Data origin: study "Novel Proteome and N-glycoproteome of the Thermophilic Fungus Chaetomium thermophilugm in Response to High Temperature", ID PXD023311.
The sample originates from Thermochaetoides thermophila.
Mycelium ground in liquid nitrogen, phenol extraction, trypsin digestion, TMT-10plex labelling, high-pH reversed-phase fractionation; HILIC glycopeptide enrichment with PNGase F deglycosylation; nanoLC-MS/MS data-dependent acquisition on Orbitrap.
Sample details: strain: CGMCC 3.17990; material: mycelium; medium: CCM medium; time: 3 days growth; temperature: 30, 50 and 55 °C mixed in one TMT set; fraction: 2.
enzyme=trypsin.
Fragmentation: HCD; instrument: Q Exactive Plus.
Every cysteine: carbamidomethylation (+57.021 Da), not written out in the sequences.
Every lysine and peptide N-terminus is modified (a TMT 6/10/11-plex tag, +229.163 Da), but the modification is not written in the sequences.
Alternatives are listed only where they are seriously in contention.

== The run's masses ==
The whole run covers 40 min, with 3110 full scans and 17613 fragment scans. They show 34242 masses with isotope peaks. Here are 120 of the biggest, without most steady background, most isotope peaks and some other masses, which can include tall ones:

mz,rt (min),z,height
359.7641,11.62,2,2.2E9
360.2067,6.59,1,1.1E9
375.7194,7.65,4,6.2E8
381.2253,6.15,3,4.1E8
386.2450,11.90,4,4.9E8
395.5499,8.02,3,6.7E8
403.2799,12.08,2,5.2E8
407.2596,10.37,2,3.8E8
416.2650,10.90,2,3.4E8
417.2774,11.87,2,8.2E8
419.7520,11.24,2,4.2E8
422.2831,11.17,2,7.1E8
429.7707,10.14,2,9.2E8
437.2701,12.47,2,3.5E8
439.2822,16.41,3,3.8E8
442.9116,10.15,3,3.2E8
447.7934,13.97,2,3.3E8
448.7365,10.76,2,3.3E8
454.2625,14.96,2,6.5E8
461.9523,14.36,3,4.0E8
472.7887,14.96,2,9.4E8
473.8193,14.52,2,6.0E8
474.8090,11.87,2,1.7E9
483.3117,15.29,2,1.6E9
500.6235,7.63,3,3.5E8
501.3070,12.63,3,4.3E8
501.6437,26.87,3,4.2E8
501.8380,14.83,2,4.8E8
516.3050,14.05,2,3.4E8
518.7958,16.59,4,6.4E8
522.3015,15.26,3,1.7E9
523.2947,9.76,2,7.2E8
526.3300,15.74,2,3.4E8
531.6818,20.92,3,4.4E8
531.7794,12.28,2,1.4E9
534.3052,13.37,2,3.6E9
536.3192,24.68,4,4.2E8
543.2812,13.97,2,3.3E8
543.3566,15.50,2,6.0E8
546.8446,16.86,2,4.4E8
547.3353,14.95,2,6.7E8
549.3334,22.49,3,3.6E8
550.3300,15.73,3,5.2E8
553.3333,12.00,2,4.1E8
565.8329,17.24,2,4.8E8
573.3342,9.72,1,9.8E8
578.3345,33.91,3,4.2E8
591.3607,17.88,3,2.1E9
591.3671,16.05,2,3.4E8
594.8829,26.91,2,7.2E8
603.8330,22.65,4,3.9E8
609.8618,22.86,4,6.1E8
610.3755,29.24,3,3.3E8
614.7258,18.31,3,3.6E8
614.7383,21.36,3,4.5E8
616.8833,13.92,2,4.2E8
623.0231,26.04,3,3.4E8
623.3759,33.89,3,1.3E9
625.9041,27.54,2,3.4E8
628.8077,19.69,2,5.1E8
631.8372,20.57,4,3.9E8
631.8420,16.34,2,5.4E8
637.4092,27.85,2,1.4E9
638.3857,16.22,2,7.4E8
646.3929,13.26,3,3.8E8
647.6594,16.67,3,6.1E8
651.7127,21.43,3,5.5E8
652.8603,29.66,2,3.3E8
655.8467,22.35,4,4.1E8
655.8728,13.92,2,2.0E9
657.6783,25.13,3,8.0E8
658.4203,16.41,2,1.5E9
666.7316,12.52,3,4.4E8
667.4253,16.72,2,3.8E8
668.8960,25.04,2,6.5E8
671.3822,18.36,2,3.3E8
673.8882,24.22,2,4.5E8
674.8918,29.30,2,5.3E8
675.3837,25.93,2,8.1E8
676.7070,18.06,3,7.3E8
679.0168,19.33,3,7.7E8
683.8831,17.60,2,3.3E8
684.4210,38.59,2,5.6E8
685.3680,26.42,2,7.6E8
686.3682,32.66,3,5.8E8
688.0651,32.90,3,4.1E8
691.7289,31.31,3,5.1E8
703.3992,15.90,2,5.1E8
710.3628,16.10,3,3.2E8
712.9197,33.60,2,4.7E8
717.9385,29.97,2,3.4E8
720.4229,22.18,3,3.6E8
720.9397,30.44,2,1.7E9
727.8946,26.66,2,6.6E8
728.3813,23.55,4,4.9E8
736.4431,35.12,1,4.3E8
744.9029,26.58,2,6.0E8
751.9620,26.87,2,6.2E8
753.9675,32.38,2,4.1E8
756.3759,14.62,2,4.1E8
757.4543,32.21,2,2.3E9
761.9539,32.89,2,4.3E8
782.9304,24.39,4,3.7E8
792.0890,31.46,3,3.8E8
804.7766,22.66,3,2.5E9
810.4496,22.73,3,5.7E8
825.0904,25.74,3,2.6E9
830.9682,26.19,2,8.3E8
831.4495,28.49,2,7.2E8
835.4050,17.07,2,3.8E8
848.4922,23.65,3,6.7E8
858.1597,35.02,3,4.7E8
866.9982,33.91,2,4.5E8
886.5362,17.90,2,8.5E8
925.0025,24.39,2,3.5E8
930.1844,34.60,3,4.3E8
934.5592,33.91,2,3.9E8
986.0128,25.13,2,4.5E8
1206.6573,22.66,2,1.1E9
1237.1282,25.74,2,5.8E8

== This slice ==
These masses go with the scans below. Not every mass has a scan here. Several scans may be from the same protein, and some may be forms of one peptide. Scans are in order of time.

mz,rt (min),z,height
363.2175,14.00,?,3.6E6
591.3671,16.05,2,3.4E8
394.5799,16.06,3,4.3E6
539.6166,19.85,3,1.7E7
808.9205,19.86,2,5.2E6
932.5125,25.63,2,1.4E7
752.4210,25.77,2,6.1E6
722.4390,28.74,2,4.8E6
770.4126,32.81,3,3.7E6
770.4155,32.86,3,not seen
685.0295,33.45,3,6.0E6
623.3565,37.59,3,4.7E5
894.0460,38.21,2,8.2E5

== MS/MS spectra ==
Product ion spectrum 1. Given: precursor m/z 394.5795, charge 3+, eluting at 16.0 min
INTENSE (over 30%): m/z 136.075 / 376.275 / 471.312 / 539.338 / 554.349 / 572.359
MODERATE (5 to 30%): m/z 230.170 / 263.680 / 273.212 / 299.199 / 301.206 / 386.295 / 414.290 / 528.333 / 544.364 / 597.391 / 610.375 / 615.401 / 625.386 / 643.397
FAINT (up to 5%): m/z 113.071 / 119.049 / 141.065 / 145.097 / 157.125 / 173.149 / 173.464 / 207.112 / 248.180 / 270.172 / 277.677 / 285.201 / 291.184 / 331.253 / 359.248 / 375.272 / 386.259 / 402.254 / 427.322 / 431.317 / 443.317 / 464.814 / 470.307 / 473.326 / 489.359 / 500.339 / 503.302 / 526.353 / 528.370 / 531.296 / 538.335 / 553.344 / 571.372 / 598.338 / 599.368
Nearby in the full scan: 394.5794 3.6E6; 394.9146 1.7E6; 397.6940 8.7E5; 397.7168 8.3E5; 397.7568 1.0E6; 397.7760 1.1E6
Labelled peaks: y1 +K at 376.275 | y2 +Y at 539.338 | y2^2+ at 270.172 | y3 +A at 610.375 | b1 +A at 301.206 | b2 +L at 414.290 | b3 +G at 471.312 | b4 +T at 572.359 | b5 +A at 643.397 | y1-NH3 at 359.248 | b4-H2O at 554.349 | b5-H2O at 625.386 | a1 at 273.212 | a2 at 386.295 | a3 at 443.317 | a4 at 544.364 | a5 at 615.401 | imm Y at 136.075 | cleaved tag at 230.170
Leading candidate: ALGTAYK
How sure: secure, 99%
From: 40S ribosomal protein s23-like protein (CTHT_0005070, G0RY17, Chaetomium thermophilum)

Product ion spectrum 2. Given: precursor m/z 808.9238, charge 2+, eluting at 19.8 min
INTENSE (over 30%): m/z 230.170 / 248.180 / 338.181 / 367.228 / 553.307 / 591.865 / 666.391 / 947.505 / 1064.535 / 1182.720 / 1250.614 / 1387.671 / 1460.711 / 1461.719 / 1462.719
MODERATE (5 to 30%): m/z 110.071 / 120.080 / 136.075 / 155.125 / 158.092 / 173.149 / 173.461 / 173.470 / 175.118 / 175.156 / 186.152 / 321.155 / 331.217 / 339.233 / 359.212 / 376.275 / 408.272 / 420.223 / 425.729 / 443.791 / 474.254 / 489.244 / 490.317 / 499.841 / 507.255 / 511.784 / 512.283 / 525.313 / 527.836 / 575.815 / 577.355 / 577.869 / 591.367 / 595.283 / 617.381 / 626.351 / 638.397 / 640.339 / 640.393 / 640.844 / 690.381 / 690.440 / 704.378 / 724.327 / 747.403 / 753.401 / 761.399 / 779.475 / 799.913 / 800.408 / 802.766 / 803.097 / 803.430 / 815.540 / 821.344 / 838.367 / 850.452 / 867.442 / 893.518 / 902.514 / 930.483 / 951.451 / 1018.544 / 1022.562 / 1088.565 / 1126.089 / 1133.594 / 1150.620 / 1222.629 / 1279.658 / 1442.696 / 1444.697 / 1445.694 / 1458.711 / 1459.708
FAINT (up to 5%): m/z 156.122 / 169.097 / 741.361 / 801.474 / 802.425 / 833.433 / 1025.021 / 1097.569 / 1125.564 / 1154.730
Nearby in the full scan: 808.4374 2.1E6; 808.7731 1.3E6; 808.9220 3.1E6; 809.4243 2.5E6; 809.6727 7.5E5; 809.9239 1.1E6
Labelled peaks: y1 +R at 175.118 | y2 +Y at 338.181 | y4 +QE at 595.283 | y5 +E at 724.327 | y6 +N at 838.367 | y7 +L at 951.451 | y8 +L at 1064.535 | y9 +W at 1250.614 | b1 +H at 367.228 | b2 +W at 553.307 | b3 +L at 666.391 | b4 +L at 779.475 | b5 +N at 893.518 | b6 +E at 1022.562 | b6^2+ at 511.784 | b7 +Q at 1150.620 | b7^2+ at 575.815 | b8 +E at 1279.658 | b8^2+ at 640.339 | y1-NH3 at 158.092 | y2-NH3 at 321.155 | y6-NH3 at 821.344 | b7-NH3 at 1133.594 | a1 at 339.233 | a2 at 525.313 | a3 at 638.397 | precursor-H2O^2+ at 799.913 | precursor-NH3^2+ at 800.408 | imm H at 110.071 | imm Y at 136.075 | cleaved tag at 230.170 | b6^2+ isotope at 512.283 | b8^2+ isotope at 640.844
Leading candidate: HWLLNEQEYR
How sure: secure, 99%
From: Beta-glucosidase cel3A (CTHT_0046670, G0S9P9, Chaetomium thermophilum)

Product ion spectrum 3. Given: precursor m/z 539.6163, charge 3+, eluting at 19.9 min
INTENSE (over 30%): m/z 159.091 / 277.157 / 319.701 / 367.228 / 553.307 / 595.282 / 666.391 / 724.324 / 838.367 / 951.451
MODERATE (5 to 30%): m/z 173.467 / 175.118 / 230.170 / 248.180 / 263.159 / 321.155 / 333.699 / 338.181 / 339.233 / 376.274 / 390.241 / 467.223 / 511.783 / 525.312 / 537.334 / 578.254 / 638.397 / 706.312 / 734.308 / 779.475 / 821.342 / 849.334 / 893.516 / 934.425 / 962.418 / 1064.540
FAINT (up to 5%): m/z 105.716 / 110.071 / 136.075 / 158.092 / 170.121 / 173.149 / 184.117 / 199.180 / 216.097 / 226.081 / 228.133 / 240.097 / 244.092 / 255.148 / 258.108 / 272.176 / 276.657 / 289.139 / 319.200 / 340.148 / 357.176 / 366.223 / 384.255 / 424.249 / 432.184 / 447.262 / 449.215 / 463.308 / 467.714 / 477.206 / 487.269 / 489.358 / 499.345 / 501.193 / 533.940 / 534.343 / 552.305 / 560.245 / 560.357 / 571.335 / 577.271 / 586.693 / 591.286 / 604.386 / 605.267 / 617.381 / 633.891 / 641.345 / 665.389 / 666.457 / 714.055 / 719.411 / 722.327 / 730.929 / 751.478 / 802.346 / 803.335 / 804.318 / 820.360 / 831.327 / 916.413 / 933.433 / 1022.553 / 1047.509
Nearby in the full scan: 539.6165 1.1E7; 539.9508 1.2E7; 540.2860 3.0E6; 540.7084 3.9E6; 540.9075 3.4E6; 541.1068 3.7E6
Same neutral mass as scan 2, at another charge and at about the same time. Recurring here: scan 2's b6^2+, y1, y2, y4, y5, y6, y7 and y8.
Labelled peaks: y1 +R at 175.118 | y2 +Y at 338.181 | y3 +E at 467.223 | y4 +Q at 595.282 | y5 +E at 724.324 | y6 +N at 838.367 | y7 +L at 951.451 | y8 +L at 1064.540 | b1 +H at 367.228 | b1^2+ at 184.117 | b2 +W at 553.307 | b2^2+ at 277.157 | b3 +L at 666.391 | b3^2+ at 333.699 | b4 +L at 779.475 | b4^2+ at 390.241 | b5 +N at 893.516 | b5^2+ at 447.262 | b6 +E at 1022.553 | b6^2+ at 511.783 | y1-NH3 at 158.092 | y2-NH3 at 321.155 | y3-H2O at 449.215 | y4-H2O at 577.271 | y4-NH3 at 578.254 | y4-H2O^2+ at 289.139 | y5-H2O at 706.312 | y6-H2O at 820.360 | y6-NH3 at 821.342 | y7-H2O at 933.433 | y7-NH3 at 934.425 | y7-NH3^2+ at 467.714 | y8-NH3 at 1047.509 | a1 at 339.233 | a2 at 525.312 | a3 at 638.397 | a4 at 751.478 | precursor-NH3^3+ at 533.940 | int(NE-CO) at 216.097 | int(NE-H2O) at 226.081 | int(LN) at 228.133 | int(EQ-H2O) at 240.097 | int(NE) at 244.092 | int(EQ) at 258.108 | int(LNE) at 357.176 | int(NEQE) at 501.193 | imm H at 110.071 | imm Y at 136.075 | imm W at 159.091 | cleaved tag at 230.170
Leading candidate: HWLLNEQEYR
How sure: secure, 99%
From: Beta-glucosidase cel3A (CTHT_0046670, G0S9P9, Chaetomium thermophilum)

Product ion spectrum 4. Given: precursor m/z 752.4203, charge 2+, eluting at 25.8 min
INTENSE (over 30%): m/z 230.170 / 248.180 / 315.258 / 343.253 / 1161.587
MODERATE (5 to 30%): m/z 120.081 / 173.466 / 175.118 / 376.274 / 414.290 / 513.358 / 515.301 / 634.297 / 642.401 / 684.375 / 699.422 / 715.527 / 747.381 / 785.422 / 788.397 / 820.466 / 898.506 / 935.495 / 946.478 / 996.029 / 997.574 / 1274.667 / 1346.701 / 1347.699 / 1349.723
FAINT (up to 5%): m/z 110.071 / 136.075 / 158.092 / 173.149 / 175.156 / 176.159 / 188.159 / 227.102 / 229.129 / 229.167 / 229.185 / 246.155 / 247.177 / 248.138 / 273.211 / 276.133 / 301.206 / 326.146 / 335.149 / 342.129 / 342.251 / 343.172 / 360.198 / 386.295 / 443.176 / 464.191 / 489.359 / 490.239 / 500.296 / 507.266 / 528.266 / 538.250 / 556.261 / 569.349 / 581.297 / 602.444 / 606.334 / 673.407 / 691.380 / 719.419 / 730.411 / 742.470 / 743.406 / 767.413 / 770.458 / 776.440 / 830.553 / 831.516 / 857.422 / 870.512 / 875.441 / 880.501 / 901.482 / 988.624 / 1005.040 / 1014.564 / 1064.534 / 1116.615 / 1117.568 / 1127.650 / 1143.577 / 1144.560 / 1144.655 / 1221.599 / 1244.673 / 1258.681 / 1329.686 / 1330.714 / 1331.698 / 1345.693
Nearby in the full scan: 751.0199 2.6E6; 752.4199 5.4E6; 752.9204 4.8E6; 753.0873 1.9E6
Labelled peaks: nothing assigned
Leading candidate: unidentified

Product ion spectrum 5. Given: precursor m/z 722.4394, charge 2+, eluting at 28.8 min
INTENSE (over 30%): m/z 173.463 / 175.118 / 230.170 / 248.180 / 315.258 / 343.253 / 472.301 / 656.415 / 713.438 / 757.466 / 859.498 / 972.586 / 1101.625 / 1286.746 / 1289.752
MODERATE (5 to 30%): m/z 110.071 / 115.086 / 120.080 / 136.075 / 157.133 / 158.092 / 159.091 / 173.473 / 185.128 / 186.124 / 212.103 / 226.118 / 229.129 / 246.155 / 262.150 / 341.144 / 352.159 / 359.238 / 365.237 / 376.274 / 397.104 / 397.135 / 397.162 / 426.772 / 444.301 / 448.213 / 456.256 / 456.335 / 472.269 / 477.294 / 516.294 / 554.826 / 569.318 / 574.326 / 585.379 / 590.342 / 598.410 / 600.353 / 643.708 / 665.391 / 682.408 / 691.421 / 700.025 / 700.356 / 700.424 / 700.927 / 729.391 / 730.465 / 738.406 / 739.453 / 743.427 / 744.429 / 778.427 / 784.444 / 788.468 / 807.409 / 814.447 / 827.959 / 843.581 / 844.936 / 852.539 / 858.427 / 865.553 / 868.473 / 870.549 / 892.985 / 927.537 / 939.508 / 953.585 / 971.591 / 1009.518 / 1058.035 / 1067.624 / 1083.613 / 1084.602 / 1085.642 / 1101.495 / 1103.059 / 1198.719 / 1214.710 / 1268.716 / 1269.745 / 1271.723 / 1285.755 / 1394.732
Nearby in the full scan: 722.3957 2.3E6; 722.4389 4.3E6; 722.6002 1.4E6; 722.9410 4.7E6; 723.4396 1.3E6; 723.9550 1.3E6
Labelled peaks: y1 +R at 175.118 | y2 +A at 246.155 | y3 +I at 359.238 | y5 +TN at 574.326 | y7 +TL at 788.468 | y8 +A at 859.498 | y9 +I at 972.586 | y10 +E at 1101.625 | b1 +I at 343.253 | b2 +E at 472.301 | b3 +I at 585.379 | b4 +A at 656.415 | b5 +T at 757.466 | b6 +L at 870.549 | b7 +T at 971.591 | b8 +N at 1085.642 | b9 +I at 1198.719 | b10 +A at 1269.745 | y1-NH3 at 158.092 | y2-NH3 at 229.129 | y4-NH3 at 456.256 | y10-H2O at 1083.613 | y10-NH3 at 1084.602 | b5-H2O at 739.453 | b6-H2O at 852.539 | b7-H2O at 953.585 | b8-H2O at 1067.624 | a1 at 315.258 | a2 at 444.301 | precursor-H2O^2+ at 713.438 | int(IA-CO) at 157.133 | int(IA) at 185.128 | cleaved tag at 230.170
Leading candidate: IEIATLTNIAR
How sure: secure, 99%
From: CID domain-containing protein (CTHT_0008420, G0S018, Chaetomium thermophilum)

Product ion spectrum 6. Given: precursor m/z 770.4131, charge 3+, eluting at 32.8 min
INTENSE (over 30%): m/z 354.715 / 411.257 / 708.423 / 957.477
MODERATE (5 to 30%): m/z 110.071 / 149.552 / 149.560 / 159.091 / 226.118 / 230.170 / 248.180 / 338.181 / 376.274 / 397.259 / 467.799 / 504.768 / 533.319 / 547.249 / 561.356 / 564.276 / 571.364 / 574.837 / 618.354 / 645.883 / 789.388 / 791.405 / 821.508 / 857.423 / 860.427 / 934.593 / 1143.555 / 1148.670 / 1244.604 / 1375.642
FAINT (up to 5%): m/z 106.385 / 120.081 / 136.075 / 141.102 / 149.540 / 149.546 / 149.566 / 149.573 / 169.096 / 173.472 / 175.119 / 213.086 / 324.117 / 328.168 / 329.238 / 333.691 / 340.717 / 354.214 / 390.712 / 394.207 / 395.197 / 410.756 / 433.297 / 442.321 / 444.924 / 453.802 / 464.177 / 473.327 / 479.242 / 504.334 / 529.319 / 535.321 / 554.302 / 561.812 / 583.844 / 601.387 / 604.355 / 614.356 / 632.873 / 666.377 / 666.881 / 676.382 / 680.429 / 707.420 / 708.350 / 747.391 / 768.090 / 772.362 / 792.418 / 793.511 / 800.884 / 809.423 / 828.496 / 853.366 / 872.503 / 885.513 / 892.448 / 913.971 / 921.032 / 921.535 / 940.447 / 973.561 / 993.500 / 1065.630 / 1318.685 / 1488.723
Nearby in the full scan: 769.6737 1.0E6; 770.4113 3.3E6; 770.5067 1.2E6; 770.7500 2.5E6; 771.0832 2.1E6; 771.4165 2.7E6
Labelled peaks: y1 +R at 175.119 | y2 +Y at 338.181 | y4 +PE at 564.276 | y6 +PQ at 789.388 | y6^2+ at 395.197 | y7 +A at 860.427 | y8 +P at 957.477 | y8^2+ at 479.242 | y9 +W at 1143.555 | y10 +T at 1244.604 | y11 +M at 1375.642 | y12 +L at 1488.723 | b1 +V at 329.238 | b2 +L at 442.321 | b3 +E at 571.364 | b4 +H at 708.423 | b4^2+ at 354.715 | b5 +I at 821.508 | b5^2+ at 411.257 | b6 +L at 934.593 | b6^2+ at 467.799 | b7 +M at 1065.630 | b7^2+ at 533.319 | b8^2+ +T at 583.844 | y4-NH3 at 547.249 | y6-NH3 at 772.362 | y8-NH3 at 940.447 | b8-H2O at 1148.670 | b8-H2O^2+ at 574.837 | a4 at 680.429 | a5 at 793.511 | int(PA-CO) at 141.102 | int(PA) at 169.096 | int(PQ) at 226.118 | int(PAPQ) at 394.207 | imm H at 110.071 | imm Y at 136.075 | imm W at 159.091 | cleaved tag at 230.170
Leading candidate: VLEHILMTWPAPQPEYR
How sure: secure, 99%
From: Importin N-terminal domain-containing protein (CTHT_0048410, G0SB02, Chaetomium thermophilum)

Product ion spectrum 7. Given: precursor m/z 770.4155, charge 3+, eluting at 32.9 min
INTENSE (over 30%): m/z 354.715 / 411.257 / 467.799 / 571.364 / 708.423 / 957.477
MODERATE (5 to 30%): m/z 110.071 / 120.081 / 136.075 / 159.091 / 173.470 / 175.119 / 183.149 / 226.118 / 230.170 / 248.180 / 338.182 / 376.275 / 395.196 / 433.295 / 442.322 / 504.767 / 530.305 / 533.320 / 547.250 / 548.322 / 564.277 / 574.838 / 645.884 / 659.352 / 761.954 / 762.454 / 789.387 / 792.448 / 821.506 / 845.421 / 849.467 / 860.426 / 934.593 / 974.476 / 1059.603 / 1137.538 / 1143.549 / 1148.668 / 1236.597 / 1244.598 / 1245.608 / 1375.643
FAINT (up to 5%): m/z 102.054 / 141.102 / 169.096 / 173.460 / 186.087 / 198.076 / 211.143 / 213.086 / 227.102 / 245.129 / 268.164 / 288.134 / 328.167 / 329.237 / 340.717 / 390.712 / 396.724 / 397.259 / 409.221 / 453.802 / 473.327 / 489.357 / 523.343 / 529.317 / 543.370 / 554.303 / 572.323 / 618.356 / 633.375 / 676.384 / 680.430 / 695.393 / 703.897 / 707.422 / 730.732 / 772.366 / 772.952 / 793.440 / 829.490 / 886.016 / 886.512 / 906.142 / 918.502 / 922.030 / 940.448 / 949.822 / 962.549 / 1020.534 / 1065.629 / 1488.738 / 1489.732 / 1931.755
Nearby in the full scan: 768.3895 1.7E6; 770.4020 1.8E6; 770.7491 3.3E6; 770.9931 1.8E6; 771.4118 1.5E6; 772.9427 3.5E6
The same precursor as scan 6 and at about the same time. The peaks in common include scan 6's y6, y6^2+, y7, y8, y9, y10, y11 and y12.
Labelled peaks: y1 +R at 175.119 | y2 +Y at 338.182 | y4 +PE at 564.277 | y6 +PQ at 789.387 | y6^2+ at 395.196 | y7 +A at 860.426 | y8 +P at 957.477 | y9 +W at 1143.549 | y10 +T at 1244.598 | y11 +M at 1375.643 | y12 +L at 1488.738 | b1 +V at 329.237 | b2 +L at 442.322 | b3 +E at 571.364 | b4 +H at 708.423 | b4^2+ at 354.715 | b5 +I at 821.506 | b5^2+ at 411.257 | b6 +L at 934.593 | b6^2+ at 467.799 | b7 +M at 1065.629 | b7^2+ at 533.320 | y4-NH3 at 547.250 | y6-NH3 at 772.366 | y8-NH3 at 940.448 | b8-H2O at 1148.668 | b8-H2O^2+ at 574.838 | a3 at 543.370 | a4 at 680.430 | int(PA-CO) at 141.102 | int(PA) at 169.096 | int(PQ) at 226.118 | int(PE) at 227.102 | int(LM) at 245.129 | int(TW) at 288.134 | imm E at 102.054 | imm H at 110.071 | imm Y at 136.075 | imm W at 159.091 | cleaved tag at 230.170 | y10 isotope at 1245.608 | y12 isotope at 1489.732
Leading candidate: VLEHILMTWPAPQPEYR
How sure: secure, 99%
From: Importin N-terminal domain-containing protein (CTHT_0048410, G0SB02, Chaetomium thermophilum)

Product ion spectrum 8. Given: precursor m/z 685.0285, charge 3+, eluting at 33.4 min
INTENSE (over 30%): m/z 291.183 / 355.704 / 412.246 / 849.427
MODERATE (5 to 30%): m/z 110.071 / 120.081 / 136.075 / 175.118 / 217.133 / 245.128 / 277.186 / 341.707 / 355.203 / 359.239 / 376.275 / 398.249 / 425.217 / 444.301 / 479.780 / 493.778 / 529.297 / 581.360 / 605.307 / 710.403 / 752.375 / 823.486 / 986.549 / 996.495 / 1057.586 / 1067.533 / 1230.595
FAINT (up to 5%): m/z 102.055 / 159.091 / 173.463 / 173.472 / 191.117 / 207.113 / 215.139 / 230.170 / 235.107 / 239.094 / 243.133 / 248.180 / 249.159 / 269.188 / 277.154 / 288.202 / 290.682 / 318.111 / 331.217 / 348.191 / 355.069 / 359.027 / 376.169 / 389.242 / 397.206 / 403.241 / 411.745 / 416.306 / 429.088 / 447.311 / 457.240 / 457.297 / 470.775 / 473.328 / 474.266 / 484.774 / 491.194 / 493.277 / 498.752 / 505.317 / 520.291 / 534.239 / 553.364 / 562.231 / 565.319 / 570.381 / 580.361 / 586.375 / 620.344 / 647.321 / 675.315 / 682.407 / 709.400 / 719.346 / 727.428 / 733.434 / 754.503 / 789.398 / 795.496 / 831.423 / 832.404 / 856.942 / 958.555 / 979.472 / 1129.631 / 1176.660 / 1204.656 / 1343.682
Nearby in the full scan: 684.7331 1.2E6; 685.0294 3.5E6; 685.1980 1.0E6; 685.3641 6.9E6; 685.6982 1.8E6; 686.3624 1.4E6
Labelled peaks: y1 +R at 175.118 | y2 +L at 288.202 | y3 +A at 359.239 | y4 +D at 474.266 | y5 +M at 605.307 | y6 +F at 752.375 | y7 +P at 849.427 | y7^2+ at 425.217 | y8 +F at 996.495 | y8^2+ at 498.752 | y9 +A at 1067.533 | y10 +Y at 1230.595 | y11 +L at 1343.682 | b1 +T at 331.217 | b2 +L at 444.301 | b3 +H at 581.360 | b3^2+ at 291.183 | b4 +E at 710.403 | b4^2+ at 355.704 | b5 +L at 823.486 | b5^2+ at 412.246 | b6 +Y at 986.549 | b6^2+ at 493.778 | b7 +A at 1057.586 | b7^2+ at 529.297 | b8 +F at 1204.656 | y4-NH3 at 457.240 | y7-H2O at 831.423 | y7-NH3 at 832.404 | y8-NH3 at 979.472 | b5-H2O^2+ at 403.241 | b6-H2O^2+ at 484.774 | b7-H2O^2+ at 520.291 | a2 at 416.306 | a3 at 553.364 | a4 at 682.407 | a5 at 795.496 | a6 at 958.555 | a8 at 1176.660 | int(YA-CO) at 207.113 | int(EL-CO) at 215.139 | int(FP-CO) at 217.133 | int(YA) at 235.107 | int(EL) at 243.133 | int(FP) at 245.128 | int(LY-CO) at 249.159 | int(LY) at 277.154 | int(MDA) at 318.111 | int(LYA) at 348.191 | int(PFM) at 376.169 | int(PFMD) at 491.194 | int(LHEL) at 493.277 | int(PFMDA) at 562.231 | int(PFMDAL) at 675.315 | imm E at 102.055 | imm H at 110.071 | imm F at 120.081 | imm Y at 136.075 | cleaved tag at 230.170
Leading candidate: TLHELYAFPFMDALR
How sure: secure, 99%
From: Beta-glucosidase cel3A (CTHT_0046670, G0S9P9, Chaetomium thermophilum)

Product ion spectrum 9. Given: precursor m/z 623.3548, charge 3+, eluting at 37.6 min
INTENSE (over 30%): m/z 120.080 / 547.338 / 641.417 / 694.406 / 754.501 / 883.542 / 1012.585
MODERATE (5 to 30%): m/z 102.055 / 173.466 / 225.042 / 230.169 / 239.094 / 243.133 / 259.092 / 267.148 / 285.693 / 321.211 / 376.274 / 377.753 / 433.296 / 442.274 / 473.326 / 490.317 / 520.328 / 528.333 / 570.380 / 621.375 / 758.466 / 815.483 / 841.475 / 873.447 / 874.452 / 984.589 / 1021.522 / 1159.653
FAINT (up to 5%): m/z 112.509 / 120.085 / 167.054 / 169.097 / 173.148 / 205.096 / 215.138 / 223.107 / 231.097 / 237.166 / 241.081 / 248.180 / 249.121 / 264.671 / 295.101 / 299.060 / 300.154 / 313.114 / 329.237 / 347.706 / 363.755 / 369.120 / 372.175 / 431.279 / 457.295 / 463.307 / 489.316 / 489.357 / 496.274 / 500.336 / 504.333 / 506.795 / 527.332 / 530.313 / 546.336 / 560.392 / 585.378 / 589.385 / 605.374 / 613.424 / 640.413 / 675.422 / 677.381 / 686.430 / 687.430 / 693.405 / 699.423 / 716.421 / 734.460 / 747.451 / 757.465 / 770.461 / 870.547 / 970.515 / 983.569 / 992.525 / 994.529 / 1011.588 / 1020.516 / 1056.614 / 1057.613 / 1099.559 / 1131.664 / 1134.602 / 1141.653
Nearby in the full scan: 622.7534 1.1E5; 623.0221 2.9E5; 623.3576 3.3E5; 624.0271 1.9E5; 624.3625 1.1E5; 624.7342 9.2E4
Labelled peaks: nothing assigned
Leading candidate: no peptide assigned
A peptide near this m/z would explain some peaks: AVETEGGFLLTGSK, 3+, precursor 623.02. Ions: y1 at 376.274 | y2 at 463.307 | y3 at 520.328 | y4 at 621.375 | y5 at 734.460 | b7 at 873.447 | b8 at 1020.516

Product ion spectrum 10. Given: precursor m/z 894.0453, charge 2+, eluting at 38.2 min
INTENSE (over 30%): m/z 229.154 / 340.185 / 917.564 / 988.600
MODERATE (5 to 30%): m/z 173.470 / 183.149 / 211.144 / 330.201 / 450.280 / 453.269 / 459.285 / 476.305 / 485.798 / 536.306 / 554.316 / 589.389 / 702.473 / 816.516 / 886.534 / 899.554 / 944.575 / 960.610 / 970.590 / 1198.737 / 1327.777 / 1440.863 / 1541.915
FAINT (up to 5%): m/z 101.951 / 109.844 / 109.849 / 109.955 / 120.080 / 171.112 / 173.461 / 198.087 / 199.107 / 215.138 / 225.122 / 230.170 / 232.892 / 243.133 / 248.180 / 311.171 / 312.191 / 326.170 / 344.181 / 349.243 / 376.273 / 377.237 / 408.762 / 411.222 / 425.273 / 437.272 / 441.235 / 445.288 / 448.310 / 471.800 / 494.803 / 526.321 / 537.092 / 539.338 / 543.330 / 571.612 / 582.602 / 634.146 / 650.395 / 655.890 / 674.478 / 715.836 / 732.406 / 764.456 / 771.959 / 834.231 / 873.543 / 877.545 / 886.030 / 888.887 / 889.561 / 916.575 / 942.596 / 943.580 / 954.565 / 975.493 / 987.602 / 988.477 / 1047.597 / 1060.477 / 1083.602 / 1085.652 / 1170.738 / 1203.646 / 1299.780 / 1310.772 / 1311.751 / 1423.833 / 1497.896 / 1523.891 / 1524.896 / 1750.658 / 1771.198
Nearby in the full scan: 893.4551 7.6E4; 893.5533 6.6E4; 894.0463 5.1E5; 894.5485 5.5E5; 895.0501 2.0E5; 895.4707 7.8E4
Labelled peaks: nothing assigned
Leading candidate: unidentified

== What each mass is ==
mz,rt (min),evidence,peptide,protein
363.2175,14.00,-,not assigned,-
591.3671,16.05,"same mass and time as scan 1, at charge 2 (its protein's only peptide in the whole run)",ALGTAYK,40S ribosomal protein s23-like protein (G0RY17) (rests on one peptide)
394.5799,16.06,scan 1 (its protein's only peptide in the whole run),ALGTAYK,40S ribosomal protein s23-like protein (G0RY17) (rests on one peptide)
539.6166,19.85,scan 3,HWLLNEQEYR,Beta-glucosidase cel3A (G0S9P9)
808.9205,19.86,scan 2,HWLLNEQEYR,Beta-glucosidase cel3A (G0S9P9)
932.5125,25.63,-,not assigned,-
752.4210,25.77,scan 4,not assigned,-
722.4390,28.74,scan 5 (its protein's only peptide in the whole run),IEIATLTNIAR,CID domain-containing protein (G0S018) (rests on one peptide)
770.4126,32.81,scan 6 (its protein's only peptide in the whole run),VLEHILMTWPAPQPEYR,Importin N-terminal domain-containing protein (G0SB02) (rests on one peptide)
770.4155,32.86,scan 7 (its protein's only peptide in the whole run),VLEHILMTWPAPQPEYR,Importin N-terminal domain-containing protein (G0SB02) (rests on one peptide)
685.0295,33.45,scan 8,TLHELYAFPFMDALR,Beta-glucosidase cel3A (G0S9P9)
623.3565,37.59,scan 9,not assigned,-
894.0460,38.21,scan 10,not assigned,-

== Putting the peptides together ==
- Scans 2, 3 and 8: 2 peptides of Beta-glucosidase cel3A (CTHT_0046670, G0S9P9, Chaetomium thermophilum). These scans cover residues 243-252 and 271-285 of its 827 residues.